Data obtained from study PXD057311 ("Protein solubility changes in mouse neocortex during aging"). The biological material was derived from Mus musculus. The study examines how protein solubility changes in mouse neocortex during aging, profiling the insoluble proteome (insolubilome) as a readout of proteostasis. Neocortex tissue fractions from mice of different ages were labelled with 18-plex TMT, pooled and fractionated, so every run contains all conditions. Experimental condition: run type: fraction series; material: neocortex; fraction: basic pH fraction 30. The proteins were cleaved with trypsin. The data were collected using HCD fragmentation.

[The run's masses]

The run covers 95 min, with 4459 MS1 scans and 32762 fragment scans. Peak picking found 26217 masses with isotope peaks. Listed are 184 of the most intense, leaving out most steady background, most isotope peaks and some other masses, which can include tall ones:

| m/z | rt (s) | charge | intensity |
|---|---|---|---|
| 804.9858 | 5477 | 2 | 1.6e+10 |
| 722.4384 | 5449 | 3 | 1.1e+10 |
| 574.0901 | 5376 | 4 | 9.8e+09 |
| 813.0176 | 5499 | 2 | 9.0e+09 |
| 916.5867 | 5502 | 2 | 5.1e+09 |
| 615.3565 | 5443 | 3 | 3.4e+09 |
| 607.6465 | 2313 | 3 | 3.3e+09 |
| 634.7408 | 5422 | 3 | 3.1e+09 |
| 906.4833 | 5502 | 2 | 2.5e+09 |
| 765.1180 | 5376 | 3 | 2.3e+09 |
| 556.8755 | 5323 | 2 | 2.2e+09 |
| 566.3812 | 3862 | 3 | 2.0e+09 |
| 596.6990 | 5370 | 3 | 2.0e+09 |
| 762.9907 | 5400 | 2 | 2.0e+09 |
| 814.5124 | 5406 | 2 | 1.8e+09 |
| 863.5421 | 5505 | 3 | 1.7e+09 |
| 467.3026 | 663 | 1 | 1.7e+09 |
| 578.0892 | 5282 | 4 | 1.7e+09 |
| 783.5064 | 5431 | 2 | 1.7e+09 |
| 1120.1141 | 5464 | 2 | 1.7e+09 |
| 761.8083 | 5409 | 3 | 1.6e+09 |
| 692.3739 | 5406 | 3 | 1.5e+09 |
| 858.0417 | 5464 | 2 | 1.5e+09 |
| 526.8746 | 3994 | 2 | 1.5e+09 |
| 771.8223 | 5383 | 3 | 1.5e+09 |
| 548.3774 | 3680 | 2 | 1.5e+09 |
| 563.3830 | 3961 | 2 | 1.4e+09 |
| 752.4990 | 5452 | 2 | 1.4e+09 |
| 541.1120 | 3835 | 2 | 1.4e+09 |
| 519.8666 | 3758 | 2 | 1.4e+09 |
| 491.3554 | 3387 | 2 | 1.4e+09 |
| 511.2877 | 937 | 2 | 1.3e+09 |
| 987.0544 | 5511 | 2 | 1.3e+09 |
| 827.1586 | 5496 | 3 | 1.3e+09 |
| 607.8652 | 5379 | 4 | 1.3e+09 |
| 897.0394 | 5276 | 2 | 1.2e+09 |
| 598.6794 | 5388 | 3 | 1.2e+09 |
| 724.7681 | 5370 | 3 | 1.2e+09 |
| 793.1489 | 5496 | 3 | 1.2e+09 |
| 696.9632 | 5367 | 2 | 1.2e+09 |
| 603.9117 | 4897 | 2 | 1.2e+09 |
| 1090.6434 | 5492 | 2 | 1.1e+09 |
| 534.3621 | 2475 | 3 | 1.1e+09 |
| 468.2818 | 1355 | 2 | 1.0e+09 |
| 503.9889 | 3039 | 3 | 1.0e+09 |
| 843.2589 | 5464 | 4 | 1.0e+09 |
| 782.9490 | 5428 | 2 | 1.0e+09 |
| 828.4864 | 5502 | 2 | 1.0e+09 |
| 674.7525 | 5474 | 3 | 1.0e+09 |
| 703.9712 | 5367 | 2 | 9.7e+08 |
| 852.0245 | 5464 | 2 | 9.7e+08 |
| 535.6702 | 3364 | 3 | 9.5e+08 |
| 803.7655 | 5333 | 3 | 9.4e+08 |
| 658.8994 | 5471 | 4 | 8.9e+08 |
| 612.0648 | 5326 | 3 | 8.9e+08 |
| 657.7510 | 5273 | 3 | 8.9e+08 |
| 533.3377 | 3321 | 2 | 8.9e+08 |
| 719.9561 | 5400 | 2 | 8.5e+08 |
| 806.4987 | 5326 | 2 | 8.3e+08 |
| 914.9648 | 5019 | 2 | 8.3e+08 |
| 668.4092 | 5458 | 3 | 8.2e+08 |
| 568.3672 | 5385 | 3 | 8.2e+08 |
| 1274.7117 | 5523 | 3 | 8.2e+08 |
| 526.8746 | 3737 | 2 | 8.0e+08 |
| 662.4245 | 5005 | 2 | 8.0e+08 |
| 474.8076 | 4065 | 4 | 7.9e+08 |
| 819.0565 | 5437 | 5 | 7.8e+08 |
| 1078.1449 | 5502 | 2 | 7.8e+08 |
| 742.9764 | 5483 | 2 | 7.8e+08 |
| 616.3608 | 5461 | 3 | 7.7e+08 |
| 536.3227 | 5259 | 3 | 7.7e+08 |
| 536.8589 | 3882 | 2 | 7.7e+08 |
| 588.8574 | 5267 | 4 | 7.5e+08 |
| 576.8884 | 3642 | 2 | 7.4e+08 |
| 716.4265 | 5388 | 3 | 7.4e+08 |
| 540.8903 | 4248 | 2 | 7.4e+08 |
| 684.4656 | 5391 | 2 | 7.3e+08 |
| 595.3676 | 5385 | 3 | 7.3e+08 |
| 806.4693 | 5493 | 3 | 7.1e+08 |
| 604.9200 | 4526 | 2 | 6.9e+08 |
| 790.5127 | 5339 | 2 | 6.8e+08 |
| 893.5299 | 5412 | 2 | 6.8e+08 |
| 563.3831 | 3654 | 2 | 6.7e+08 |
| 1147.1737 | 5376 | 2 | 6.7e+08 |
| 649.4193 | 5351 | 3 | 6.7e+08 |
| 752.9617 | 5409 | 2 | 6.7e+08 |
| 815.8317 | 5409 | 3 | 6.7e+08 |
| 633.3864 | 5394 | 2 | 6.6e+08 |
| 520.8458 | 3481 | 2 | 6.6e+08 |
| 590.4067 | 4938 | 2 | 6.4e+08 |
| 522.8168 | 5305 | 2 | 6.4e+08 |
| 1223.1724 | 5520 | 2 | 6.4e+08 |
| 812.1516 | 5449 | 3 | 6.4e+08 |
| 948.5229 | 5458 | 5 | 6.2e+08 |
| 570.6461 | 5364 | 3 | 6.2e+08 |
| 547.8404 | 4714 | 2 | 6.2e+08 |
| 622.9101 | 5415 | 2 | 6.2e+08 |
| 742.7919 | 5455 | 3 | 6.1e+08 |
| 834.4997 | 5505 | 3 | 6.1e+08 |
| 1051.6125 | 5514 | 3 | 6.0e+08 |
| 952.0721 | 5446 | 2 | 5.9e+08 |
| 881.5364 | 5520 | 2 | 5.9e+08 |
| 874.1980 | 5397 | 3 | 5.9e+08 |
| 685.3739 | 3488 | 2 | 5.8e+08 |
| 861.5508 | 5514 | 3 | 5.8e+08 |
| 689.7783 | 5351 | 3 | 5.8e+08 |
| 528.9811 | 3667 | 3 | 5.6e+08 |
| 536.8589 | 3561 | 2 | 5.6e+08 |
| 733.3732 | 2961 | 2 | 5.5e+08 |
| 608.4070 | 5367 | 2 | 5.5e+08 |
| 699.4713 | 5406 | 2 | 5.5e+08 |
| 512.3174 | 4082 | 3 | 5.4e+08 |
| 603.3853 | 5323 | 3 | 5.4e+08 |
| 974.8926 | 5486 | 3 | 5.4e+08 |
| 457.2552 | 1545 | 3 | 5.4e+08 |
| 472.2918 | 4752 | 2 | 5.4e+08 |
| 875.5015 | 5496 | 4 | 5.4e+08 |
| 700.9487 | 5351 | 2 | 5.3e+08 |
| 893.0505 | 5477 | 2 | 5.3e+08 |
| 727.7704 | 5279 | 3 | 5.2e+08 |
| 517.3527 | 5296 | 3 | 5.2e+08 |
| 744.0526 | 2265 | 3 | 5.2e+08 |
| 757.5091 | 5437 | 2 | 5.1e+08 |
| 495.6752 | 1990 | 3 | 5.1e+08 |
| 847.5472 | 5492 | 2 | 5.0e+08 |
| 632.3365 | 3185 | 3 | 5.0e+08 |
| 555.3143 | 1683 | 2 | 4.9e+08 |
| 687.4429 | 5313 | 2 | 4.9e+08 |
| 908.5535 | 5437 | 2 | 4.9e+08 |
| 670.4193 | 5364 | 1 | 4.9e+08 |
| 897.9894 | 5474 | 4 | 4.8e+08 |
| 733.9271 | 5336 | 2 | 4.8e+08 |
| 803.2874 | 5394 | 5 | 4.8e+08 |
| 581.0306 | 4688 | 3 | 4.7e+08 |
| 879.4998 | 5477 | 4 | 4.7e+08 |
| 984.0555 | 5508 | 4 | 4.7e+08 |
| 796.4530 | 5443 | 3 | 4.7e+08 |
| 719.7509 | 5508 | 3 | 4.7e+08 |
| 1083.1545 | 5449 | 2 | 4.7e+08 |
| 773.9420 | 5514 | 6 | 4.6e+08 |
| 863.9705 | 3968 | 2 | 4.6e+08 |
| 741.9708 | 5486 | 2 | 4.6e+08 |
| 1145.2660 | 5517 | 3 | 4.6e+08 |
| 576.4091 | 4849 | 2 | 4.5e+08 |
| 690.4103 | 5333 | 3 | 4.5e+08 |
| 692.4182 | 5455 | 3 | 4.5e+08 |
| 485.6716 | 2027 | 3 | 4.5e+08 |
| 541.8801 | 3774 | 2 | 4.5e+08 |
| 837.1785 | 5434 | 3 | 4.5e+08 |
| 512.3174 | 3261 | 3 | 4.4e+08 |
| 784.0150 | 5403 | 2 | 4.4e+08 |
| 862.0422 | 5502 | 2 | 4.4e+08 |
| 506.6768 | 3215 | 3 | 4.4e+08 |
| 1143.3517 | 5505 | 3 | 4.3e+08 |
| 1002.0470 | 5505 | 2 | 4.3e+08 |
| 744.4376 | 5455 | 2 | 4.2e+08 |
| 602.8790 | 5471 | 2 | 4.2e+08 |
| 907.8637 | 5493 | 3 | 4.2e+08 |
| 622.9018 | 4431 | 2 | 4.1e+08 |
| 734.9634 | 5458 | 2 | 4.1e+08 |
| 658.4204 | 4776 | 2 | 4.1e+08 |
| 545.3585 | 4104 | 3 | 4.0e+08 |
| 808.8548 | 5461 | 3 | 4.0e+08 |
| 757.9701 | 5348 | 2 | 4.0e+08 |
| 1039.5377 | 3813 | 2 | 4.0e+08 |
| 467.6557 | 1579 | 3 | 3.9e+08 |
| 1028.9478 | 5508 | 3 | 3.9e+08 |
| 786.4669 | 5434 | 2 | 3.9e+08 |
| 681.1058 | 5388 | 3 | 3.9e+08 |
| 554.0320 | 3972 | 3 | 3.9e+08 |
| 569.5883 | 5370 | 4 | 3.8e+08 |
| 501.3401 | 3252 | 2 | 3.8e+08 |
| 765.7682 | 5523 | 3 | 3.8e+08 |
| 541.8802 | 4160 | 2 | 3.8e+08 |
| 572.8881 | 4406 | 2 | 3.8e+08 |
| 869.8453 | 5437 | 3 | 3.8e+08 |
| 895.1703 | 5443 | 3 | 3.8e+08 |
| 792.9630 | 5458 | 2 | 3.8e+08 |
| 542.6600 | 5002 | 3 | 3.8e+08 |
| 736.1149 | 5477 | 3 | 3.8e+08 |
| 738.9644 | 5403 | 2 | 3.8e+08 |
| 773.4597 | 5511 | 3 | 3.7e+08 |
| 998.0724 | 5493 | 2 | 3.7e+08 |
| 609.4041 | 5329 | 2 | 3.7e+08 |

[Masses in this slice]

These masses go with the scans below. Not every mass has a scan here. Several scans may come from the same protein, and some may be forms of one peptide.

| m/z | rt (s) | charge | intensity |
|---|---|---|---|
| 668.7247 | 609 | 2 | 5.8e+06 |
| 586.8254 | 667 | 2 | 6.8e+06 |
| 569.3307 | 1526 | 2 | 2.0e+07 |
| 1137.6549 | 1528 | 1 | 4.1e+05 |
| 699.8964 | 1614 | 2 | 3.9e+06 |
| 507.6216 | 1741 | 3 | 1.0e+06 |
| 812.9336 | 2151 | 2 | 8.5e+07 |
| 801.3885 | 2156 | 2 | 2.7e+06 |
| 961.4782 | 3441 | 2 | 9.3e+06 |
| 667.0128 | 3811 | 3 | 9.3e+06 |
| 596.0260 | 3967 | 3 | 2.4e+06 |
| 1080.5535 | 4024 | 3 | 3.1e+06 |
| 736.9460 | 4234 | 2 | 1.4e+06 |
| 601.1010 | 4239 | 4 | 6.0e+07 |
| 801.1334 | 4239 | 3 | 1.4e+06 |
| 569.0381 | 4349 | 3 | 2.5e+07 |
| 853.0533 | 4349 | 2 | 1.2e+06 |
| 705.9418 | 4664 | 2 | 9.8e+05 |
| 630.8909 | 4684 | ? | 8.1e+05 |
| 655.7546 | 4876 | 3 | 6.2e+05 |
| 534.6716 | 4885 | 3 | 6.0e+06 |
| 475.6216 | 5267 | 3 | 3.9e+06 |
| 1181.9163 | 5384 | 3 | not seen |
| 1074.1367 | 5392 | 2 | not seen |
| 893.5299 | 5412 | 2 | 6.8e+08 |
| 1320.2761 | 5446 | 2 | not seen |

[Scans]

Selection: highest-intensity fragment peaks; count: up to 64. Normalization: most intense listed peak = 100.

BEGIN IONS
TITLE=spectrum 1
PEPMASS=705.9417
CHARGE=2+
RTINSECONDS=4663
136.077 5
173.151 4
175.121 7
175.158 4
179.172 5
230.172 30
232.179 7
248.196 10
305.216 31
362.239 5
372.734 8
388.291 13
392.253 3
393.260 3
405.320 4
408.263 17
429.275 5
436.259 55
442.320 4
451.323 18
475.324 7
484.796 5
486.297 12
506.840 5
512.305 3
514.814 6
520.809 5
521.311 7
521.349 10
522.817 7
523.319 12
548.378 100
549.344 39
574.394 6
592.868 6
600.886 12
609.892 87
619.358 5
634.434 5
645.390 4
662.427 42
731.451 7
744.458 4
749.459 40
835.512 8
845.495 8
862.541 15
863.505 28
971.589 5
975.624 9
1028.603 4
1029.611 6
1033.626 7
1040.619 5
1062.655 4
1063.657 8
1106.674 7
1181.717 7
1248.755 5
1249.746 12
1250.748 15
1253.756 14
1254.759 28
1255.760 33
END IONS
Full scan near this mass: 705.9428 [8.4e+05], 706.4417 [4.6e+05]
Leading candidate: (+304.21)-MILSNPK(+304.21)
Conf.: 0.99
Protein: N-alpha-acetyltransferase 16, NatA auxiliary subunit (Naa16, Q9DBB4)
Peak assignments:
m/z 451.32: y_1
m/z 548.38: y_2
m/z 862.54: y_5
m/z 975.62: y_6
m/z 436.26: b_1
m/z 549.34: b_2
m/z 662.43: b_3
m/z 749.46: b_4
m/z 863.51: b_5
m/z 645.39: y_3-NH3
m/z 731.45: b_4-H2O
m/z 845.50: b_5-H2O
m/z 408.26: a_1
m/z 521.35: a_2
m/z 634.43: a_3
m/z 835.51: a_5
m/z 305.22: tag ion

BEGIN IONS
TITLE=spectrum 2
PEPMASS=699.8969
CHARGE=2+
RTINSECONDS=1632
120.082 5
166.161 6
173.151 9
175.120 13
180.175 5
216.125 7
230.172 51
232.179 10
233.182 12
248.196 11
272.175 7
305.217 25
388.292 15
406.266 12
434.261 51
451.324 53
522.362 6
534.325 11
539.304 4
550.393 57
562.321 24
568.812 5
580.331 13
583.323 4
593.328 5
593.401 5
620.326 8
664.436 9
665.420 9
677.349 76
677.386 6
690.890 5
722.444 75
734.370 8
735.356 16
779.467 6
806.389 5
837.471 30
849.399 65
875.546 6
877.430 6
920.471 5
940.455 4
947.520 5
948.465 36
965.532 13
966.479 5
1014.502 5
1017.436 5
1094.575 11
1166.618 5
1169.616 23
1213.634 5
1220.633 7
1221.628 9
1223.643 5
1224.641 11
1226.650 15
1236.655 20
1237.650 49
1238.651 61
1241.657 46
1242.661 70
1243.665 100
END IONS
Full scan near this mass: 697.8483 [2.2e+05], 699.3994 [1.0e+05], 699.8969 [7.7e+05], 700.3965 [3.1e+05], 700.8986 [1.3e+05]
Leading candidate: (+304.21)-EADDAAAK(+304.21)
Conf.: 0.99
Protein: Structural maintenance of chromosomes protein 2 (Smc2, Q8CG48)
Peak assignments:
m/z 451.32: y_1
m/z 522.36: y_2
m/z 593.40: y_3
m/z 664.44: y_4
m/z 779.47: y_5
m/z 965.53: y_7
m/z 434.26: b_1
m/z 620.33: b_3
m/z 735.36: b_4
m/z 806.39: b_5
m/z 877.43: b_6
m/z 948.47: b_7
m/z 947.52: y_7-H2O
m/z 406.27: a_1
m/z 920.47: a_7
m/z 690.89: prec-H2O++
m/z 305.22: tag ion

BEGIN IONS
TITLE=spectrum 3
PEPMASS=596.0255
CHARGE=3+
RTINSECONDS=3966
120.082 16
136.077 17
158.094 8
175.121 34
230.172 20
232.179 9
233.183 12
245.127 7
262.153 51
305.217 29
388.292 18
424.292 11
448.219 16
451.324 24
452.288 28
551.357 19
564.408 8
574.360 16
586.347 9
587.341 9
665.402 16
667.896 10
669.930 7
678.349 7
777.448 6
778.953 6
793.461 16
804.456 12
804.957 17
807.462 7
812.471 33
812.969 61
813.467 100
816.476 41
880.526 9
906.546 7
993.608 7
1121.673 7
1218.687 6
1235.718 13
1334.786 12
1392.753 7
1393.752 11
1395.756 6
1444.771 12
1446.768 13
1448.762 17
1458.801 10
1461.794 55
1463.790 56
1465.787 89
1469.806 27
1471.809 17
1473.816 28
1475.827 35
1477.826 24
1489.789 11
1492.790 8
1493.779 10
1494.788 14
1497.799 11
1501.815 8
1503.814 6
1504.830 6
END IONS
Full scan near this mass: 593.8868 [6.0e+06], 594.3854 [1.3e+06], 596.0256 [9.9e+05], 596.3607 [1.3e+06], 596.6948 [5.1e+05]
Leading candidate: (+304.21)-FVNQLK(+304.21)GESR
Conf.: 0.99
Protein: MICOS complex subunit Mic60 (Immt, Q8CAQ8)
Peak assignments:
m/z 175.12: y_1
m/z 262.15: y_2
m/z 448.22: y_4
m/z 880.53: y_5
m/z 993.61: y_6
m/z 1121.67: y_7
m/z 1235.72: y_8
m/z 1334.79: y_9
m/z 667.90: y_9++
m/z 452.29: b_1
m/z 551.36: b_2
m/z 665.40: b_3
m/z 793.46: b_4
m/z 906.55: b_5
m/z 669.93: b_6++
m/z 158.09: y_1-NH3
m/z 245.13: y_2-NH3
m/z 1218.69: y_8-NH3
m/z 424.29: a_1
m/z 120.08: immonium F
m/z 305.22: tag ion

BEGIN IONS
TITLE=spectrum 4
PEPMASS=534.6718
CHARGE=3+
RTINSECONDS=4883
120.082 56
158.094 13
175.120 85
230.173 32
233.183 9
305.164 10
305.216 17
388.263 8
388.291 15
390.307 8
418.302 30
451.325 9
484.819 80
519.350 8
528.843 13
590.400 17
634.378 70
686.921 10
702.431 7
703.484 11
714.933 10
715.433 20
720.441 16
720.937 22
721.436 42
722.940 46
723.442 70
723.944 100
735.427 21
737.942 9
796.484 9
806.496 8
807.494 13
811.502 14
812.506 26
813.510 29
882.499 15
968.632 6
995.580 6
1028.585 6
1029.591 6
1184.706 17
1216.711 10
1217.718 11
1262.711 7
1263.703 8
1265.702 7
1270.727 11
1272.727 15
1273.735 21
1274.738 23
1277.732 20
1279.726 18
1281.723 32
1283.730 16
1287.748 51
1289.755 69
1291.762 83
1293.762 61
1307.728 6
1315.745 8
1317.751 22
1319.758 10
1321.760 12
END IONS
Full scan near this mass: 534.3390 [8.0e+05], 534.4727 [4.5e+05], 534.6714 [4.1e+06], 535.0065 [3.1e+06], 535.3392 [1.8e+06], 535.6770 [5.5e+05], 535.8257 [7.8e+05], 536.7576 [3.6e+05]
Leading candidate: (+304.21)-LTDTFLK(+304.21)R
Conf.: 0.99
Protein: Trafficking protein particle complex subunit 13 (Trappc13, Q3TIR1)
Peak assignments:
m/z 175.12: y_1
m/z 968.63: y_5
m/z 484.82: y_5++
m/z 1184.71: y_7
m/z 418.30: b_1
m/z 519.35: b_2
m/z 634.38: b_3
m/z 735.43: b_4
m/z 882.50: b_5
m/z 995.58: b_6
m/z 158.09: y_1-NH3
m/z 590.40: y_2-NH3
m/z 703.48: y_3-NH3
m/z 390.31: a_1
m/z 120.08: immonium F
m/z 305.22: tag ion

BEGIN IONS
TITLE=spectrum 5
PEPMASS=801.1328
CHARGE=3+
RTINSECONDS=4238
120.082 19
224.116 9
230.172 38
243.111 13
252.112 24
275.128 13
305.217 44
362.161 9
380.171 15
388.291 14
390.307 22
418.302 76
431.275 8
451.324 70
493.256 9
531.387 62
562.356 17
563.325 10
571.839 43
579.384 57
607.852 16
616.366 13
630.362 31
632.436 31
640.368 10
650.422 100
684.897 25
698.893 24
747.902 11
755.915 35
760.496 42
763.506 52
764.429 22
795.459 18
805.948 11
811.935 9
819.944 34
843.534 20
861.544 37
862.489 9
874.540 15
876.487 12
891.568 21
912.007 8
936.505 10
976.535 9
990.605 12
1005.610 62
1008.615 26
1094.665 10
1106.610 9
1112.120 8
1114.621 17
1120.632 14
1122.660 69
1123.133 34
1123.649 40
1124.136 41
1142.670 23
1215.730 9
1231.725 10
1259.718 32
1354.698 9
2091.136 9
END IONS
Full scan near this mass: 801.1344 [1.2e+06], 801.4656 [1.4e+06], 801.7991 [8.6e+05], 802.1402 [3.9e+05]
Leading candidate: (+304.21)-LITQTFNHHNQLAQK(+304.21)
Conf.: 0.99
Protein: Nuclear migration protein nudC (Nudc, O35685)
Peak assignments:
m/z 451.32: y_1
m/z 579.38: y_2
m/z 650.42: y_3
m/z 763.51: y_4
m/z 891.57: y_5
m/z 1005.61: y_6
m/z 1142.67: y_7
m/z 571.84: y_7++
m/z 640.37: y_8++
m/z 418.30: b_1
m/z 531.39: b_2
m/z 632.44: b_3
m/z 760.50: b_4
m/z 861.54: b_5
m/z 1008.62: b_6
m/z 1122.66: b_7
m/z 1259.72: b_8
m/z 630.36: b_8++
m/z 698.89: b_9++
m/z 755.92: b_10++
m/z 819.94: b_11++
m/z 876.49: b_12++
m/z 912.01: b_13++
m/z 562.36: y_2-NH3
m/z 874.54: y_5-NH3
m/z 563.33: y_7-NH3++
m/z 843.53: b_5-H2O
m/z 990.61: b_6-H2O
m/z 390.31: a_1
m/z 1094.67: a_7
m/z 1231.73: a_8
m/z 795.46: prec-NH3+++
m/z 224.12: internal NH-CO
m/z 243.11: internal NQ
m/z 252.11: internal NH
m/z 275.13: internal HH
m/z 380.17: internal HNQ
m/z 493.26: internal HNQL
m/z 120.08: immonium F
m/z 305.22: tag ion

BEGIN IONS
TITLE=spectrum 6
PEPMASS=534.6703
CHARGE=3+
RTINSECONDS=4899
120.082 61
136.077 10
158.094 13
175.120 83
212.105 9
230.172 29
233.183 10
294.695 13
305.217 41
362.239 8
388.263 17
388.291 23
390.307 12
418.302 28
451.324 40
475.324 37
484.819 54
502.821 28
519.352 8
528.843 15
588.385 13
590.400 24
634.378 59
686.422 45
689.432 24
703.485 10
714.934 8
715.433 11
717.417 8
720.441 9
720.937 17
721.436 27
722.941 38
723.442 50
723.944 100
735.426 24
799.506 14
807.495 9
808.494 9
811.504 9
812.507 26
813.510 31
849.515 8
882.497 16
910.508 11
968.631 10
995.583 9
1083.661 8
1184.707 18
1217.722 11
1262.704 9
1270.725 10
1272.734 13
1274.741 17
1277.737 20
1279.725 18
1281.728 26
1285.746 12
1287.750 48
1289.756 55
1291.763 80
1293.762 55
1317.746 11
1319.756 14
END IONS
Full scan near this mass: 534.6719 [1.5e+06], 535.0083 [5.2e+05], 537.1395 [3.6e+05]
Same precursor as scan 4 and at about the same time. Shared peaks include scan 4's b_3, b_4, b_5, b_6, y_1, y_5, y_5++ and y_7.
Leading candidate: (+304.21)-LTDTFLK(+304.21)R
Conf.: 0.99
Protein: Trafficking protein particle complex subunit 13 (Trappc13, Q3TIR1)
Peak assignments:
m/z 175.12: y_1
m/z 968.63: y_5
m/z 484.82: y_5++
m/z 1083.66: y_6
m/z 1184.71: y_7
m/z 418.30: b_1
m/z 519.35: b_2
m/z 634.38: b_3
m/z 735.43: b_4
m/z 882.50: b_5
m/z 995.58: b_6
m/z 158.09: y_1-NH3
m/z 590.40: y_2-NH3
m/z 703.49: y_3-NH3
m/z 717.42: b_4-H2O
m/z 390.31: a_1
m/z 120.08: immonium F
m/z 305.22: tag ion

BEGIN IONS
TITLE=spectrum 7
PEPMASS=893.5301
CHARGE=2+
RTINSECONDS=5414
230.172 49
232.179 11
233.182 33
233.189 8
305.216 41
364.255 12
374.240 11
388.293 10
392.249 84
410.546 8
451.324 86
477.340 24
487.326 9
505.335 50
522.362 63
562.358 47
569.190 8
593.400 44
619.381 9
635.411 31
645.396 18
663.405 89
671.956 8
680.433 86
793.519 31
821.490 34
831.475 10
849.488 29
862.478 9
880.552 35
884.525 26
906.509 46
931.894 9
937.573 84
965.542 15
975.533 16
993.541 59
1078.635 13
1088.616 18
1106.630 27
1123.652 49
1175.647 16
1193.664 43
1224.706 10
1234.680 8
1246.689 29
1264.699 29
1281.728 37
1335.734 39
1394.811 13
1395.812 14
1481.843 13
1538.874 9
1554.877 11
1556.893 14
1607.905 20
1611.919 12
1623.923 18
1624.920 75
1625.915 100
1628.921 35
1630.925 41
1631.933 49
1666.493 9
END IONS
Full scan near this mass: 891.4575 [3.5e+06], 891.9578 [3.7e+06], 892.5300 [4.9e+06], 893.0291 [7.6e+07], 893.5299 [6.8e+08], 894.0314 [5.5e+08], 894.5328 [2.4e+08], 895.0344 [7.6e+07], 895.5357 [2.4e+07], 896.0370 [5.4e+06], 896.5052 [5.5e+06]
Leading candidate: (+304.21)-SLGTWGSLSAAK(+304.21)
Conf.: 0.99
Protein: G protein-regulated inducer of neurite outgrowth 1 (Gprin1, Q3UNH4)
Peak assignments:
m/z 451.32: y_1
m/z 522.36: y_2
m/z 593.40: y_3
m/z 680.43: y_4
m/z 793.52: y_5
m/z 880.55: y_6
m/z 937.57: y_7
m/z 1123.65: y_8
m/z 1224.71: y_9
m/z 1281.73: y_10
m/z 1394.81: y_11
m/z 392.25: b_1
m/z 505.34: b_2
m/z 562.36: b_3
m/z 663.41: b_4
m/z 849.49: b_5
m/z 906.51: b_6
m/z 993.54: b_7
m/z 1106.63: b_8
m/z 1193.66: b_9
m/z 1264.70: b_10
m/z 1335.73: b_11
m/z 487.33: b_2-H2O
m/z 645.40: b_4-H2O
m/z 831.48: b_5-H2O
m/z 975.53: b_7-H2O
m/z 1088.62: b_8-H2O
m/z 1175.65: b_9-H2O
m/z 1246.69: b_10-H2O
m/z 364.26: a_1
m/z 477.34: a_2
m/z 635.41: a_4
m/z 821.49: a_5
m/z 965.54: a_7
m/z 1078.64: a_8
m/z 884.53: prec-H2O++
m/z 305.22: tag ion
m/z 1395.81: y_11 13C

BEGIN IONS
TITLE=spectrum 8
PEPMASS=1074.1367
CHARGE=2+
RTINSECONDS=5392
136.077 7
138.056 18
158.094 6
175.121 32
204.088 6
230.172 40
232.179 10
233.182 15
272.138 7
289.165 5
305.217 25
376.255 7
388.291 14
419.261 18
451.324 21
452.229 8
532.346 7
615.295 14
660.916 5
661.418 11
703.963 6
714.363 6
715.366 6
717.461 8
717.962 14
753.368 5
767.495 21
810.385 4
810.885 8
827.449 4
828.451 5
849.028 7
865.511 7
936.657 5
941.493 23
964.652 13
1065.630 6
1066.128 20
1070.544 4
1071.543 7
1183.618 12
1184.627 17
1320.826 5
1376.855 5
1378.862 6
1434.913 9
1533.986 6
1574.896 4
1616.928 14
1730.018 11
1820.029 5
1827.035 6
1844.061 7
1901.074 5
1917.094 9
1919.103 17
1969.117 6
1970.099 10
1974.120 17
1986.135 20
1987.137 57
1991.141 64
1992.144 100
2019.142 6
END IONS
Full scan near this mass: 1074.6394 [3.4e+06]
Leading candidate: (+304.21)-NLK(+304.21)LENLVYYNR
Conf.: 0.99
Protein: CaM kinase-like vesicle-associated protein (Camkv, Q3UHL1)
Peak assignments:
m/z 175.12: y_1
m/z 289.17: y_2
m/z 452.23: y_3
m/z 615.30: y_4
m/z 714.36: y_5
m/z 827.45: y_6
m/z 941.49: y_7
m/z 1070.54: y_8
m/z 1183.62: y_9
m/z 419.26: b_1
m/z 532.35: b_2
m/z 964.65: b_3
m/z 1320.83: b_6
m/z 660.92: b_6++
m/z 717.46: b_7++
m/z 158.09: y_1-NH3
m/z 272.14: y_2-NH3
m/z 936.66: a_3
m/z 1065.63: prec-NH3++
m/z 136.08: immonium Y
m/z 305.22: tag ion
m/z 717.96: b_7++ 13C

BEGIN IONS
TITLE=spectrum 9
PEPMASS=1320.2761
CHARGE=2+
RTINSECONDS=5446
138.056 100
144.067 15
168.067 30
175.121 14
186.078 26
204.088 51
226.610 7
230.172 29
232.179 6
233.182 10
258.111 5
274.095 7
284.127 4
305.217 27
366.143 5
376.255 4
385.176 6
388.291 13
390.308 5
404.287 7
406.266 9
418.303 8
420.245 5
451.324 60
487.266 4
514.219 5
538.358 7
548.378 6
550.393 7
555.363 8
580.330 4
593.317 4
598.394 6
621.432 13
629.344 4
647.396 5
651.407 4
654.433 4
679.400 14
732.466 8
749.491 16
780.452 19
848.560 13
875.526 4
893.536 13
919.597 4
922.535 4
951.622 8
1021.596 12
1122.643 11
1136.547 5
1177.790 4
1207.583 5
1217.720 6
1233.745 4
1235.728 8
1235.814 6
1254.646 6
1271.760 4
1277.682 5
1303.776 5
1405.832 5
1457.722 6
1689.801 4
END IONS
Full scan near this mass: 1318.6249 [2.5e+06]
Leading candidate: (+304.21)-TSSVTLQTITAQNAAVQAVK(+304.21)
Conf.: 0.99
Protein: MICOS complex subunit Mic60 (Immt, Q8CAQ8)
Peak assignments:
m/z 451.32: y_1
m/z 550.39: y_2
m/z 621.43: y_3
m/z 749.49: y_4
m/z 848.56: y_5
m/z 919.60: y_6
m/z 1303.78: y_10
m/z 406.27: b_1
m/z 580.33: b_3
m/z 679.40: b_4
m/z 780.45: b_5
m/z 893.54: b_6
m/z 1021.60: b_7
m/z 1122.64: b_8
m/z 1235.73: b_9
m/z 732.47: y_4-NH3
m/z 875.53: b_6-H2O
m/z 1217.72: b_9-H2O
m/z 651.41: a_4
m/z 305.22: tag ion

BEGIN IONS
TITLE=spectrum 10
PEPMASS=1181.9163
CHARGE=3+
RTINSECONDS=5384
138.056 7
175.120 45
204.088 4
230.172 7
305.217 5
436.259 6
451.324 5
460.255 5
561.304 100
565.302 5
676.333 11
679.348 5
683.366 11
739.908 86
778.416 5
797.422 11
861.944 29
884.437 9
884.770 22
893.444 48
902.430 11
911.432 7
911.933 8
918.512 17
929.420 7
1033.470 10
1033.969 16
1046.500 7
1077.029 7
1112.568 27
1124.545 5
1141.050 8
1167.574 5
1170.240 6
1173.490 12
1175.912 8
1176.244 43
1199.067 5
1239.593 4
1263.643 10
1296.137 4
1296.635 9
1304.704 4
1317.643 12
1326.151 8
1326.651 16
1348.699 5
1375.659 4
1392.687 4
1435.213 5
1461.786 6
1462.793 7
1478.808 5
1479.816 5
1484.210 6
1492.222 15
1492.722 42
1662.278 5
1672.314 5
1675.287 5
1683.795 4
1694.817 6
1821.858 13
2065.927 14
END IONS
Leading candidate: (+304.21)-MENVDVRDEWQDEDLPRPLPEDTGVER
Conf.: 0.99
Protein: Caytaxin (Atcay, Q8BHE3)
Peak assignments:
m/z 175.12: y_1
m/z 460.26: y_4
m/z 561.30: y_5
m/z 676.33: y_6
m/z 902.43: y_8
m/z 1112.57: y_10
m/z 683.37: y_12++
m/z 1478.81: y_13
m/z 739.91: y_13++
m/z 797.42: y_14++
m/z 861.94: y_15++
m/z 1141.05: y_19++
m/z 1326.15: y_22++
m/z 436.26: b_1
m/z 565.30: b_2
m/z 679.35: b_3
m/z 778.42: b_4
m/z 893.44: b_5
m/z 1263.64: b_8
m/z 1392.69: b_9
m/z 1821.86: b_12
m/z 911.43: b_12++
m/z 2065.93: b_14
m/z 1033.47: b_14++
m/z 1492.22: b_22++
m/z 1348.70: y_12-NH3
m/z 1461.79: y_13-NH3
m/z 1317.64: y_22-NH3++
m/z 1375.66: b_9-NH3
m/z 1175.91: prec-H2O+++
m/z 1176.24: prec-NH3+++
m/z 305.22: tag ion
m/z 911.93: b_12++ 13C
m/z 1033.97: b_14++ 13C
m/z 1326.65: y_22++ 13C
m/z 1462.79: y_13-NH3 13C
m/z 1479.82: y_13 13C
m/z 1492.72: b_22++ 13C

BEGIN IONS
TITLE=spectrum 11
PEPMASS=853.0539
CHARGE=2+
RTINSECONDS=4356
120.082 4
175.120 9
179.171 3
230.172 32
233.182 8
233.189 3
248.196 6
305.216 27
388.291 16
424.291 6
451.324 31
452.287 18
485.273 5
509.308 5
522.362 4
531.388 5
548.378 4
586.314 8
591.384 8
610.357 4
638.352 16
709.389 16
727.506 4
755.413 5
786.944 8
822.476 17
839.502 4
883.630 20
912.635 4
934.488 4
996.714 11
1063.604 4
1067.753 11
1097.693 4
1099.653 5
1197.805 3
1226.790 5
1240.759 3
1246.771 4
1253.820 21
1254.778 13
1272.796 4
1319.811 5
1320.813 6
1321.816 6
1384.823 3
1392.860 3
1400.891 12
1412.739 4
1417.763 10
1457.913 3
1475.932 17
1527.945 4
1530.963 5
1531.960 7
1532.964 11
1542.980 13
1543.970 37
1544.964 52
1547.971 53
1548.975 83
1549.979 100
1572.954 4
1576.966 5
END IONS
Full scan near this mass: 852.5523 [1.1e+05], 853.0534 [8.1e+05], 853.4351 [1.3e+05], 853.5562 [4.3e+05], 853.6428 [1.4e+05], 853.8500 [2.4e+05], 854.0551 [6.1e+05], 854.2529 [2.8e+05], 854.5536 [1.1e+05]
Leading candidate: (+304.21)-FGEALK(+304.21)K(+304.21)
Conf.: 0.99
Protein: N-alpha-acetyltransferase 15, NatA auxiliary subunit (Naa15, Q80UM3)
Peak assignments:
m/z 451.32: y_1
m/z 883.63: y_2
m/z 996.71: y_3
m/z 1067.75: y_4
m/z 1253.82: y_6
m/z 452.29: b_1
m/z 509.31: b_2
m/z 638.35: b_3
m/z 709.39: b_4
m/z 822.48: b_5
m/z 1254.78: b_6
m/z 424.29: a_1
m/z 610.36: a_3
m/z 1226.79: a_6
m/z 120.08: immonium F
m/z 305.22: tag ion

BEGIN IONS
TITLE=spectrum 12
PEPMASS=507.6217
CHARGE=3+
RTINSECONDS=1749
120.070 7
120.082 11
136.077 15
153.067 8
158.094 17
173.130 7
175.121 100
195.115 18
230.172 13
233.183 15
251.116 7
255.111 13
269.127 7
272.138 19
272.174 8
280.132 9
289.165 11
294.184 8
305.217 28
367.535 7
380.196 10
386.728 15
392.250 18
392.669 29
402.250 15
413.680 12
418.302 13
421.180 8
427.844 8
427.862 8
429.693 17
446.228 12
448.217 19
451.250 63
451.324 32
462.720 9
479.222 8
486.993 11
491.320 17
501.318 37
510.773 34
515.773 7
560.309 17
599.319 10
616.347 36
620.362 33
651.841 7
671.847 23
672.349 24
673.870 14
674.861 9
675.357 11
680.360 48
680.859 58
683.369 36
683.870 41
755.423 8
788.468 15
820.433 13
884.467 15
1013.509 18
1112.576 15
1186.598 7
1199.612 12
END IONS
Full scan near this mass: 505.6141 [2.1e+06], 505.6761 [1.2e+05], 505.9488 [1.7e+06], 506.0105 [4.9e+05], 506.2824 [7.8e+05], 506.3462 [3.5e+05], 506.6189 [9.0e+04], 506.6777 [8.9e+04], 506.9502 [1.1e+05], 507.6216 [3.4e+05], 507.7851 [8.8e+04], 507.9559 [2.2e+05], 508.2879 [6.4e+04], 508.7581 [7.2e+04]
Leading candidate: (+304.21)-SVEERDVINR
Conf.: 0.99
Protein: Rho GTPase-activating protein 32 (Arhgap32, Q811P8)
Peak assignments:
m/z 175.12: y_1
m/z 289.17: y_2
m/z 402.25: y_3
m/z 501.32: y_4
m/z 616.35: y_5
m/z 386.73: y_6++
m/z 451.25: y_7++
m/z 515.77: y_8++
m/z 392.25: b_1
m/z 491.32: b_2
m/z 620.36: b_3
m/z 510.77: b_6++
m/z 560.31: b_7++
m/z 673.87: b_9++
m/z 158.09: y_1-NH3
m/z 272.14: y_2-NH3
m/z 599.32: y_5-NH3
m/z 755.42: y_6-NH3
m/z 884.47: y_7-NH3
m/z 1013.51: y_8-NH3
m/z 1112.58: y_9-NH3
m/z 305.22: tag ion

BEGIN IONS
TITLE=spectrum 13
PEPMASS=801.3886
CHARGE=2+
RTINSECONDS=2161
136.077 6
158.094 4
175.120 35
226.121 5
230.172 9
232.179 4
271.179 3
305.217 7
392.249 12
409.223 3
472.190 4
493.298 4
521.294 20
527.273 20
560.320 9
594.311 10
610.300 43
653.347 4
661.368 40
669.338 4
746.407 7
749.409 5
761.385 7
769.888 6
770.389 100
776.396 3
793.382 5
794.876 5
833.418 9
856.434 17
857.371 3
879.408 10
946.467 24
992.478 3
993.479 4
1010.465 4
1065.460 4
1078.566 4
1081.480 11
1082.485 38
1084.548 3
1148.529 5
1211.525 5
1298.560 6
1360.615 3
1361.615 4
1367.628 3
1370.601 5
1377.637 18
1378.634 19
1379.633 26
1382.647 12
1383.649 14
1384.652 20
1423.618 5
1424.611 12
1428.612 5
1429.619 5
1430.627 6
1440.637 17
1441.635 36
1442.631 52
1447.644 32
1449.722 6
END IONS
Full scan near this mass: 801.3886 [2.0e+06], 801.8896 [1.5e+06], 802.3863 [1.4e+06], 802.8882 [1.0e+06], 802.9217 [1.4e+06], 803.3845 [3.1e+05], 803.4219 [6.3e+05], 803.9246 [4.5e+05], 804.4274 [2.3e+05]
Leading candidate: (+304.21)-SEPQMDSNYAR
Conf.: 0.99
Protein: Myocardin-related transcription factor B (Mrtfb, P59759)
Peak assignments:
m/z 175.12: y_1
m/z 409.22: y_3
m/z 610.30: y_5
m/z 1081.48: y_9
m/z 392.25: b_1
m/z 521.29: b_2
m/z 746.41: b_4
m/z 992.48: b_6
m/z 158.09: y_1-NH3
m/z 493.30: a_2
m/z 136.08: immonium Y
m/z 305.22: tag ion
m/z 993.48: b_6 13C

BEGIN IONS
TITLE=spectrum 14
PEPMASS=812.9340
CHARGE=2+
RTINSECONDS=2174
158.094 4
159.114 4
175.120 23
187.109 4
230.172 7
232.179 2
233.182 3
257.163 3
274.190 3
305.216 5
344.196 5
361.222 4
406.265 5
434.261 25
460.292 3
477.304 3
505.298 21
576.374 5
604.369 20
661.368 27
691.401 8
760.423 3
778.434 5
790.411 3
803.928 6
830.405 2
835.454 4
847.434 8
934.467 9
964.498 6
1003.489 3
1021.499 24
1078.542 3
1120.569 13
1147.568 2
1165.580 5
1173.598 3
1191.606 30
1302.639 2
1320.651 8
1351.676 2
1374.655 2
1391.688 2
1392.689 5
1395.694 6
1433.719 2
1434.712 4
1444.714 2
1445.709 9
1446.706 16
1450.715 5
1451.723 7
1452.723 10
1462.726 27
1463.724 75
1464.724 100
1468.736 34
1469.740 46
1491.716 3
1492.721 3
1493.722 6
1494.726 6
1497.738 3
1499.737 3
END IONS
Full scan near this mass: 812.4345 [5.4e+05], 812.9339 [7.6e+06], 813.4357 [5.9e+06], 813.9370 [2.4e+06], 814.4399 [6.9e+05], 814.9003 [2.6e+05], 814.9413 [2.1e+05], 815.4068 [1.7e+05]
Leading candidate: (+304.21)-EAVSSGEGGSVSVR
Conf.: 0.99
Protein: G protein-regulated inducer of neurite outgrowth 1 (Gprin1, Q3UNH4)
Peak assignments:
m/z 175.12: y_1
m/z 274.19: y_2
m/z 361.22: y_3
m/z 460.29: y_4
m/z 661.37: y_7
m/z 790.41: y_8
m/z 847.43: y_9
m/z 934.47: y_10
m/z 1021.50: y_11
m/z 1120.57: y_12
m/z 1191.61: y_13
m/z 434.26: b_1
m/z 505.30: b_2
m/z 604.37: b_3
m/z 691.40: b_4
m/z 778.43: b_5
m/z 835.45: b_6
m/z 964.50: b_7
m/z 1078.54: b_9
m/z 1165.58: b_10
m/z 1351.68: b_12
m/z 158.09: y_1-NH3
m/z 257.16: y_2-NH3
m/z 344.20: y_3-NH3
m/z 830.41: y_9-NH3
m/z 1003.49: y_11-H2O
m/z 1173.60: y_13-H2O
m/z 760.42: b_5-H2O
m/z 1147.57: b_10-H2O
m/z 406.27: a_1
m/z 477.30: a_2
m/z 576.37: a_3
m/z 803.93: prec-H2O++
m/z 159.11: internal VS-CO
m/z 187.11: internal VS
m/z 305.22: tag ion

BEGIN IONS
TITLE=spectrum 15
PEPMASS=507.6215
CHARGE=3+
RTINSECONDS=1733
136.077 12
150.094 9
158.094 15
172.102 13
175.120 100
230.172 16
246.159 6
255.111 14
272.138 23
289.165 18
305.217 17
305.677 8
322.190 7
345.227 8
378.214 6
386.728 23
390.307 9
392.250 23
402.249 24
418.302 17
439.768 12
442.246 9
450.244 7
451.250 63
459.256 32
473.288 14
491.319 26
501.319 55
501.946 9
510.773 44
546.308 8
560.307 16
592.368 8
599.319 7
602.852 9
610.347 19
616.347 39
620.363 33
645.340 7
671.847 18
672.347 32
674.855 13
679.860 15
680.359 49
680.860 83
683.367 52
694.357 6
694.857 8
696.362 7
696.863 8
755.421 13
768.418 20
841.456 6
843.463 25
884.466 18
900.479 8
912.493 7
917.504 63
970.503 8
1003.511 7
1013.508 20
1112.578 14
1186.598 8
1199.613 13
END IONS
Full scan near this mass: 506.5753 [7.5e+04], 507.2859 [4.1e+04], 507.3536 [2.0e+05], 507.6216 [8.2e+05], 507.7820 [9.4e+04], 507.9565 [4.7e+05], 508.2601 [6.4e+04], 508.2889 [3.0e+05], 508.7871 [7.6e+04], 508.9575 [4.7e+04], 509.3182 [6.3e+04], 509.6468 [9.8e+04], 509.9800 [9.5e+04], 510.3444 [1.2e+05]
Same precursor as scan 12 and at about the same time. Shared peaks include scan 12's b_7++, y_1, y_2, y_3, y_4, y_5, y_6++ and y_7++.
Leading candidate: (+304.21)-SVEERDVINR
Conf.: 0.99
Protein: Rho GTPase-activating protein 32 (Arhgap32, Q811P8)
Peak assignments:
m/z 175.12: y_1
m/z 289.17: y_2
m/z 402.25: y_3
m/z 501.32: y_4
m/z 616.35: y_5
m/z 386.73: y_6++
m/z 451.25: y_7++
m/z 392.25: b_1
m/z 491.32: b_2
m/z 620.36: b_3
m/z 510.77: b_6++
m/z 560.31: b_7++
m/z 158.09: y_1-NH3
m/z 272.14: y_2-NH3
m/z 599.32: y_5-NH3
m/z 755.42: y_6-NH3
m/z 378.21: y_6-NH3++
m/z 884.47: y_7-NH3
m/z 442.25: y_7-H2O++
m/z 1013.51: y_8-NH3
m/z 1112.58: y_9-NH3
m/z 1003.51: b_6-NH3
m/z 592.37: a_3
m/z 501.95: prec-NH3+++
m/z 305.22: tag ion

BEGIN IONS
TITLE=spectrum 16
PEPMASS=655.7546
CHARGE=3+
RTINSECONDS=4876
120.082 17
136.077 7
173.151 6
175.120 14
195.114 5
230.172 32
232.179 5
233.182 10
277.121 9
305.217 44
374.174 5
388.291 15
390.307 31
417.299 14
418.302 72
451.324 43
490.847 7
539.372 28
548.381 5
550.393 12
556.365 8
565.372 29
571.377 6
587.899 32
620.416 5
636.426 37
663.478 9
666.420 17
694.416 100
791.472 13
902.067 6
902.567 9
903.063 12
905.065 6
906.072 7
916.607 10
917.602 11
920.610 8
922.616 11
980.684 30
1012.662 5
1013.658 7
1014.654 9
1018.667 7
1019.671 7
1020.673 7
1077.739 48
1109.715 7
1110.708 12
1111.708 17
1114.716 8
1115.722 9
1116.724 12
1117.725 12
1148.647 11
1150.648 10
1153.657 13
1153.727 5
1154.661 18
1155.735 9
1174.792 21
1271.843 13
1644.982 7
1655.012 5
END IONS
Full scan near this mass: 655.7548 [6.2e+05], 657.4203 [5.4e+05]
Leading candidate: (+304.21)-IFEPPPPK(+304.21)K(+304.21)
Conf.: 0.99
Protein: ATP-dependent RNA helicase DHX15 (Dhx15, O35286)
Peak assignments:
m/z 451.32: y_1
m/z 980.68: y_3
m/z 490.85: y_3++
m/z 1077.74: y_4
m/z 539.37: y_4++
m/z 1174.79: y_5
m/z 587.90: y_5++
m/z 1271.84: y_6
m/z 636.43: y_6++
m/z 418.30: b_1
m/z 565.37: b_2
m/z 694.42: b_3
m/z 791.47: b_4
m/z 390.31: a_1
m/z 666.42: a_3
m/z 195.11: internal PP
m/z 277.12: internal FE
m/z 374.17: internal FEP
m/z 120.08: immonium F
m/z 305.22: tag ion

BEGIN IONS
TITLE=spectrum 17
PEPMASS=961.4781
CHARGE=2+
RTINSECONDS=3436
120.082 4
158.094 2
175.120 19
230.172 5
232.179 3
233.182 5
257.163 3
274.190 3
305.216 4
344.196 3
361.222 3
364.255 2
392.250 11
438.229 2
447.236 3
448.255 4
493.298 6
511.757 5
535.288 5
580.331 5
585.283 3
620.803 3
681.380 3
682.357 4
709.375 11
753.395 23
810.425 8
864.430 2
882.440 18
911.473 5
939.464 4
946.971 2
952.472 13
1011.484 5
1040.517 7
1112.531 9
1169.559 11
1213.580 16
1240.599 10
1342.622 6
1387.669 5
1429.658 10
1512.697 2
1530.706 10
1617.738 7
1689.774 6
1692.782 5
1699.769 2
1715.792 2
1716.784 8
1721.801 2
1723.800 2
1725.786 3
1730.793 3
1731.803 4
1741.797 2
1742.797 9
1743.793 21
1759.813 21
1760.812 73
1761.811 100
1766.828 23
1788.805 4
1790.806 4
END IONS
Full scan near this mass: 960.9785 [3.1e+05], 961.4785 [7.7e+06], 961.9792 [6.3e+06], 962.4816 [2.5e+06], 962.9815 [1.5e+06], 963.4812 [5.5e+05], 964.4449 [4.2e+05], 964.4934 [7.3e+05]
Leading candidate: (+304.21)-STSETTEEAFSSSVR
Conf.: 0.99
Protein: MICOS complex subunit Mic60 (Immt, Q8CAQ8)
Peak assignments:
m/z 175.12: y_1
m/z 274.19: y_2
m/z 361.22: y_3
m/z 448.26: y_4
m/z 535.29: y_5
m/z 682.36: y_6
m/z 753.40: y_7
m/z 882.44: y_8
m/z 1011.48: y_9
m/z 1112.53: y_10
m/z 1213.58: y_11
m/z 1342.62: y_12
m/z 1429.66: y_13
m/z 1530.71: y_14
m/z 392.25: b_1
m/z 493.30: b_2
m/z 580.33: b_3
m/z 709.38: b_4
m/z 810.43: b_5
m/z 911.47: b_6
m/z 1040.52: b_7
m/z 1169.56: b_8
m/z 1240.60: b_9
m/z 1387.67: b_10
m/z 158.09: y_1-NH3
m/z 257.16: y_2-NH3
m/z 344.20: y_3-NH3
m/z 864.43: y_8-H2O
m/z 1512.70: y_14-H2O
m/z 364.26: a_1
m/z 681.38: a_4
m/z 952.47: prec-H2O++
m/z 120.08: immonium F
m/z 305.22: tag ion

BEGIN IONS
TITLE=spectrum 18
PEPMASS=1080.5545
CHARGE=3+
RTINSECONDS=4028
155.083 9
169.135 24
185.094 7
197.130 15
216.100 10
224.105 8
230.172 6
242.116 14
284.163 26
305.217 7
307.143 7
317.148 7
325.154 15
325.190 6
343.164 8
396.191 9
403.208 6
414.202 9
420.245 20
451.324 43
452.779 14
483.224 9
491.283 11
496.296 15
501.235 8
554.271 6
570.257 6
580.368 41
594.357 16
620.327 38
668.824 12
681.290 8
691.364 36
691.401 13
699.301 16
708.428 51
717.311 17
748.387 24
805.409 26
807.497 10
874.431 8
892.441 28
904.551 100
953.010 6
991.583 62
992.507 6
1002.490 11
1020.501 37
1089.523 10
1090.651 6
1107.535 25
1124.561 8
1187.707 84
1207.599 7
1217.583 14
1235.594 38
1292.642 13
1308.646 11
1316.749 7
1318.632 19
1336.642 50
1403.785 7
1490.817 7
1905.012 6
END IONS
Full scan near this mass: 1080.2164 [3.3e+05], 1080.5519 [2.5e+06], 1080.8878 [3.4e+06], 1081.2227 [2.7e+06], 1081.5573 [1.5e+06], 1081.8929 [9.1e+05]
Leading candidate: (+304.21)-DAEAGGSQSQTPGSTASSEPVSPVQEK(+304.21)
Conf.: 0.99
Protein: Rho GTPase-activating protein 32 (Arhgap32, Q811P8)
Peak assignments:
m/z 451.32: y_1
m/z 580.37: y_2
m/z 708.43: y_3
m/z 807.50: y_4
m/z 904.55: y_5
m/z 452.78: y_5++
m/z 991.58: y_6
m/z 496.30: y_6++
m/z 1090.65: y_7
m/z 1187.71: y_8
m/z 594.36: y_8++
m/z 1316.75: y_9
m/z 1403.79: y_10
m/z 1490.82: y_11
m/z 420.25: b_1
m/z 491.28: b_2
m/z 620.33: b_3
m/z 691.36: b_4
m/z 748.39: b_5
m/z 805.41: b_6
m/z 892.44: b_7
m/z 1020.50: b_8
m/z 1107.54: b_9
m/z 1235.59: b_10
m/z 1336.64: b_11
m/z 691.40: y_3-NH3
m/z 874.43: b_7-H2O
m/z 1002.49: b_8-H2O
m/z 1089.52: b_9-H2O
m/z 1217.58: b_10-H2O
m/z 1318.63: b_11-H2O
m/z 992.51: a_8
m/z 1207.60: a_10
m/z 1308.65: a_11
m/z 155.08: internal PG
m/z 169.14: internal PV-CO
m/z 185.09: internal SP
m/z 197.13: internal PV
m/z 216.10: internal SQ
m/z 224.11: internal PGS-H2O
m/z 242.12: internal PGS
m/z 284.16: internal PVS
m/z 317.15: internal SQT
m/z 325.19: internal PVQ
m/z 343.16: internal TPGS
m/z 414.20: internal SQTP
m/z 501.24: internal PGSTAS
m/z 305.22: tag ion

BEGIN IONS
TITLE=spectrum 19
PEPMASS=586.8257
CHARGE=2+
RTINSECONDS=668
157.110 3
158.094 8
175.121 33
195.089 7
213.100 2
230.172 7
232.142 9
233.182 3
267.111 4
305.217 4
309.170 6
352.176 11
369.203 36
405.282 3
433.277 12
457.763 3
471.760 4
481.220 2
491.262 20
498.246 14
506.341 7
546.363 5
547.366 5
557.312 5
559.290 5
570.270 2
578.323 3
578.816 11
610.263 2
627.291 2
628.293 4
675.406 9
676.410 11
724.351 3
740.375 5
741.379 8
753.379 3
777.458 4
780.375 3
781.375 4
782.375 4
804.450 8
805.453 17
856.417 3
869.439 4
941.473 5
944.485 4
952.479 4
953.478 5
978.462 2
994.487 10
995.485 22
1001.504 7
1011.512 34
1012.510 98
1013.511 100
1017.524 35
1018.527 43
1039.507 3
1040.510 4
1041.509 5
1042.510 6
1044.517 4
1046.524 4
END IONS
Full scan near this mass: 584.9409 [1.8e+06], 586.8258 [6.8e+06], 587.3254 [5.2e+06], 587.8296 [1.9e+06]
Leading candidate: (+304.21)-QIEEHGR
Conf.: 0.99
Protein: G protein-regulated inducer of neurite outgrowth 1 (Gprin1, Q3UNH4)
Peak assignments:
m/z 175.12: y_1
m/z 232.14: y_2
m/z 369.20: y_3
m/z 498.25: y_4
m/z 627.29: y_5
m/z 740.38: y_6
m/z 433.28: b_1
m/z 546.36: b_2
m/z 675.41: b_3
m/z 804.45: b_4
m/z 157.11: y_1-H2O
m/z 158.09: y_1-NH3
m/z 352.18: y_3-NH3
m/z 481.22: y_4-NH3
m/z 610.26: y_5-NH3
m/z 405.28: a_1
m/z 305.22: tag ion

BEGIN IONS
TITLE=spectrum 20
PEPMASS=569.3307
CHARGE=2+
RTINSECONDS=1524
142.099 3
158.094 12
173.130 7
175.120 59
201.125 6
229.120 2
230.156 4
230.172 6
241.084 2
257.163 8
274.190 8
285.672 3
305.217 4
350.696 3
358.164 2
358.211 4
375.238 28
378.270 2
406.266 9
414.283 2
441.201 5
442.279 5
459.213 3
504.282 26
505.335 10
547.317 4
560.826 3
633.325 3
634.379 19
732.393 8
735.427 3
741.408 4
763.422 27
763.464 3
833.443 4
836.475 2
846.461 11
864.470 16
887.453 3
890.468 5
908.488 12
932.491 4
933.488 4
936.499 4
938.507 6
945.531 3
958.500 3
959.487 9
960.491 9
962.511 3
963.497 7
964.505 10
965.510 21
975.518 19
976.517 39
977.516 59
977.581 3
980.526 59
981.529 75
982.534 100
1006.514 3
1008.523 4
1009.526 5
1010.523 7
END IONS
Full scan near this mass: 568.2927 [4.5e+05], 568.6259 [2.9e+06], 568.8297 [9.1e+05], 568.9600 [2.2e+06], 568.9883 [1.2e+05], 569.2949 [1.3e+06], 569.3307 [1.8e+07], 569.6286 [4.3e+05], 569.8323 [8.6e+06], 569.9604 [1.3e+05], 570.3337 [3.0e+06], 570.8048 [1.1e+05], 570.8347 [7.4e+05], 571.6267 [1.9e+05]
Leading candidate: (+304.21)-TVEETVR
Conf.: 0.99
Protein: Threonine--tRNA ligase 1, cytoplasmic (Tars1, Q9D0R2)
Peak assignments:
m/z 175.12: y_1
m/z 274.19: y_2
m/z 375.24: y_3
m/z 504.28: y_4
m/z 633.33: y_5
m/z 732.39: y_6
m/z 406.27: b_1
m/z 505.34: b_2
m/z 634.38: b_3
m/z 763.42: b_4
m/z 864.47: b_5
m/z 158.09: y_1-NH3
m/z 257.16: y_2-NH3
m/z 358.21: y_3-NH3
m/z 846.46: b_5-H2O
m/z 945.53: b_6-H2O
m/z 378.27: a_1
m/z 735.43: a_4
m/z 836.48: a_5
m/z 358.16: internal VEE
m/z 459.21: internal VEET
m/z 305.22: tag ion

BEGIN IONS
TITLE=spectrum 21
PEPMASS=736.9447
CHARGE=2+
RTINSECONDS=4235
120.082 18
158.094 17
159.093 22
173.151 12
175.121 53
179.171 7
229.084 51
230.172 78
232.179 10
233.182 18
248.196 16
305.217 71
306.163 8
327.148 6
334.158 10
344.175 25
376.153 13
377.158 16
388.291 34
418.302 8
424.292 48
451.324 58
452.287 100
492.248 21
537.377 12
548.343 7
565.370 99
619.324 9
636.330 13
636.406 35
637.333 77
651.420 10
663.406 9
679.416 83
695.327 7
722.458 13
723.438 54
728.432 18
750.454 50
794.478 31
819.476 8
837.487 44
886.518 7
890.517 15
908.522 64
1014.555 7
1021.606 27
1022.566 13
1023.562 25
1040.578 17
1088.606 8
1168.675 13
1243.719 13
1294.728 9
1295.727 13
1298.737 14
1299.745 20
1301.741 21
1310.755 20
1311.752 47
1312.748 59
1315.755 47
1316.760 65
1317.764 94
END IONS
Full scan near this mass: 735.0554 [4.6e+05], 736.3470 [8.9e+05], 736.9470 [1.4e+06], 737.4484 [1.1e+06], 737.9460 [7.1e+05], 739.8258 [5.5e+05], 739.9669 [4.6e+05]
Leading candidate: (+304.21)-FLNASANK(+304.21)
Conf.: 0.99
Protein: PH domain leucine-rich repeat-containing protein phosphatase 1 (Phlpp1, Q8CHE4)
Peak assignments:
m/z 451.32: y_1
m/z 636.41: y_3
m/z 723.44: y_4
m/z 794.48: y_5
m/z 1021.61: y_7
m/z 452.29: b_1
m/z 565.37: b_2
m/z 679.42: b_3
m/z 750.45: b_4
m/z 837.49: b_5
m/z 908.52: b_6
m/z 1022.57: b_7
m/z 548.34: y_2-NH3
m/z 819.48: b_5-H2O
m/z 890.52: b_6-H2O
m/z 424.29: a_1
m/z 537.38: a_2
m/z 651.42: a_3
m/z 722.46: a_4
m/z 728.43: prec-NH3++
m/z 120.08: immonium F
m/z 305.22: tag ion

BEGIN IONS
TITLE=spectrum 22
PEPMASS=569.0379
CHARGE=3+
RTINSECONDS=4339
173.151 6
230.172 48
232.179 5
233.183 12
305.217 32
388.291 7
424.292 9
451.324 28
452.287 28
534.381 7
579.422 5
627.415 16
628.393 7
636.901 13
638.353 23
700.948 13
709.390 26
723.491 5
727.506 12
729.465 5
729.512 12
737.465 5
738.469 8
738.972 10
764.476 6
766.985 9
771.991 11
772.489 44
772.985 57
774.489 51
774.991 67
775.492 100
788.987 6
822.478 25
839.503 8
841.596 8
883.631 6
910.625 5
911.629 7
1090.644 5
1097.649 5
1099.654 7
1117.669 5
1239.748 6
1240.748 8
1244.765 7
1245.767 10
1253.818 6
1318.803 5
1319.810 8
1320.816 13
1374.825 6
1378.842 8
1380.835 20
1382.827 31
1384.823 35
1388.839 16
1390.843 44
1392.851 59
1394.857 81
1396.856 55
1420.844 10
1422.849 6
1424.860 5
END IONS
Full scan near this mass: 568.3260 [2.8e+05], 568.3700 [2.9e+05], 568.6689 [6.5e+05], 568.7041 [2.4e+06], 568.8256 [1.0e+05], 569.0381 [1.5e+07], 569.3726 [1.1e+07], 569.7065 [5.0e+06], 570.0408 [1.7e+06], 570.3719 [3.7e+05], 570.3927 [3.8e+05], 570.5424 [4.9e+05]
Same neutral mass as scan 11, at another charge and at about the same time. The peaks in common include that scan's b_1, b_3, b_4, b_5, y_1, y_2 and y_6.
Leading candidate: (+304.21)-FGEALK(+304.21)K(+304.21)
Conf.: 0.90
Protein: N-alpha-acetyltransferase 15, NatA auxiliary subunit (Naa15, Q80UM3)
Peak assignments:
m/z 451.32: y_1
m/z 883.63: y_2
m/z 534.38: y_4++
m/z 1253.82: y_6
m/z 627.42: y_6++
m/z 452.29: b_1
m/z 638.35: b_3
m/z 709.39: b_4
m/z 822.48: b_5
m/z 424.29: a_1
m/z 305.22: tag ion

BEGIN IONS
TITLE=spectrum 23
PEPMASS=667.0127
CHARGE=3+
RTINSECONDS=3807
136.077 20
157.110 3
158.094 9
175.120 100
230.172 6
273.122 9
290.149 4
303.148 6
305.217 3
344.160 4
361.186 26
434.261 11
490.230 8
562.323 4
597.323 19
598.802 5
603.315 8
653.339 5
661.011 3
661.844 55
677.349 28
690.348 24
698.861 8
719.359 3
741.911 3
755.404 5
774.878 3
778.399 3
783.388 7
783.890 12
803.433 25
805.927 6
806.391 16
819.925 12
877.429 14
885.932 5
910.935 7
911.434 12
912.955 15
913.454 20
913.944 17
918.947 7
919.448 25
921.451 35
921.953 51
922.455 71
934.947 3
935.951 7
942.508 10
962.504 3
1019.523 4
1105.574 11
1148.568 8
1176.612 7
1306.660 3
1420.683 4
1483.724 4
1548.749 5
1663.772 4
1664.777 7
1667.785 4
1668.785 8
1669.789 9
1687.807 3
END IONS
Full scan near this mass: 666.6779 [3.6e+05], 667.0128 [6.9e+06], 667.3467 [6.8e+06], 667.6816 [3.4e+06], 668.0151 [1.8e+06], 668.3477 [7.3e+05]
Leading candidate: (+304.21)-EQDEAYRLSLEADR
Conf.: 0.99
Protein: FAS-associated factor 1 (Faf1, P54731)
Peak assignments:
m/z 175.12: y_1
m/z 290.15: y_2
m/z 361.19: y_3
m/z 490.23: y_4
m/z 603.32: y_5
m/z 690.35: y_6
m/z 803.43: y_7
m/z 597.32: y_10++
m/z 661.84: y_11++
m/z 719.36: y_12++
m/z 783.39: y_13++
m/z 434.26: b_1
m/z 562.32: b_2
m/z 677.35: b_3
m/z 806.39: b_4
m/z 877.43: b_5
m/z 598.80: b_7++
m/z 698.86: b_9++
m/z 755.40: b_10++
m/z 819.93: b_11++
m/z 912.96: b_13++
m/z 157.11: y_1-H2O
m/z 158.09: y_1-NH3
m/z 273.12: y_2-NH3
m/z 344.16: y_3-NH3
m/z 942.51: y_8-NH3
m/z 1105.57: y_9-NH3
m/z 1176.61: y_10-NH3
m/z 1420.68: y_12-NH3
m/z 1548.75: y_13-NH3
m/z 774.88: y_13-NH3++
m/z 778.40: a_4
m/z 661.01: prec-H2O+++
m/z 136.08: immonium Y
m/z 305.22: tag ion
m/z 783.89: y_13++ 13C
m/z 913.45: b_13++ 13C

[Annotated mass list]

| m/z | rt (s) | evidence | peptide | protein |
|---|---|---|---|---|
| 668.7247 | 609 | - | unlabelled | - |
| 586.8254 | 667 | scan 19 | (+304.21)-QIEEHGR | Gprin1 |
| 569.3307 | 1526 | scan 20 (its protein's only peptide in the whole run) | (+304.21)-TVEETVR | Tars1 (rests on one peptide) |
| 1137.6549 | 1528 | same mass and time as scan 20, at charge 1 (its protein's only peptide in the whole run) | (+304.21)-TVEETVR | Tars1 (rests on one peptide) |
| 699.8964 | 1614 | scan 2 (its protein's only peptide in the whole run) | (+304.21)-EADDAAAK(+304.21) | Smc2 (rests on one peptide) |
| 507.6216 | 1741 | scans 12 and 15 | (+304.21)-SVEERDVINR | Arhgap32 |
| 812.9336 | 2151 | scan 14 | (+304.21)-EAVSSGEGGSVSVR | Gprin1 |
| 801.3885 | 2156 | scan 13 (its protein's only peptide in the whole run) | (+304.21)-SEPQMDSNYAR | Mrtfb (rests on one peptide) |
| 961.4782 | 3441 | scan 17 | (+304.21)-STSETTEEAFSSSVR | Immt |
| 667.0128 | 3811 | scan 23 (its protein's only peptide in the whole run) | (+304.21)-EQDEAYRLSLEADR | Faf1 (rests on one peptide) |
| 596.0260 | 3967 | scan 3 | (+304.21)-FVNQLK(+304.21)GESR | Immt |
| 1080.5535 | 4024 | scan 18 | (+304.21)-DAEAGGSQSQTPGSTASSEPVSPVQEK(+304.21) | Arhgap32 |
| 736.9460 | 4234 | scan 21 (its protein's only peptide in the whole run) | (+304.21)-FLNASANK(+304.21) | Phlpp1 (rests on one peptide) |
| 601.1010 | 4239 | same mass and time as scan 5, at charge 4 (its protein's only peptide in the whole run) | (+304.21)-LITQTFNHHNQLAQK(+304.21) | Nudc (rests on one peptide) |
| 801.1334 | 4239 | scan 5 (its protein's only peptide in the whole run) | (+304.21)-LITQTFNHHNQLAQK(+304.21) | Nudc (rests on one peptide) |
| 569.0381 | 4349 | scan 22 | (+304.21)-FGEALK(+304.21)K(+304.21) | Naa15 |
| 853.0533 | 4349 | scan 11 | (+304.21)-FGEALK(+304.21)K(+304.21) | Naa15 |
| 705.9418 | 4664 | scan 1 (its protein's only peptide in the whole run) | (+304.21)-MILSNPK(+304.21) | Naa16 (rests on one peptide) |
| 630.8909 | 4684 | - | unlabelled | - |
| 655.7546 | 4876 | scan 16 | (+304.21)-IFEPPPPK(+304.21)K(+304.21) | Dhx15 |
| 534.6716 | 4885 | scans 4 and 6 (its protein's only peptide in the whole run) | (+304.21)-LTDTFLK(+304.21)R | Trappc13 (rests on one peptide) |
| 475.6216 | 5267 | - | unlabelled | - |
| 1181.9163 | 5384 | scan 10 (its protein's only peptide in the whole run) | (+304.21)-MENVDVRDEWQDEDLPRPLPEDTGVER | Atcay (rests on one peptide) |
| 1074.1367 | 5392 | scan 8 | (+304.21)-NLK(+304.21)LENLVYYNR | Camkv |
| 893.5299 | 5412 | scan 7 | (+304.21)-SLGTWGSLSAAK(+304.21) | Gprin1 |
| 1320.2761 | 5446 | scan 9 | (+304.21)-TSSVTLQTITAQNAAVQAVK(+304.21) | Immt |

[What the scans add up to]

- Scans 3, 9 and 17: 3 peptides of MICOS complex subunit Mic60 (Immt, Q8CAQ8). These scans cover residues 180-194, 230-249 and 708-717 of its 757 residues.
- Scans 7, 14 and 19: 3 peptides of G protein-regulated inducer of neurite outgrowth 1 (Gprin1, Q3UNH4). These scans cover residues 312-325, 440-451 and 867-873 of its 932 residues.
- Scans 12, 15 and 18: 2 peptides of Rho GTPase-activating protein 32 (Arhgap32, Q811P8). These scans cover residues 835-861 and 942-951 of its 2089 residues.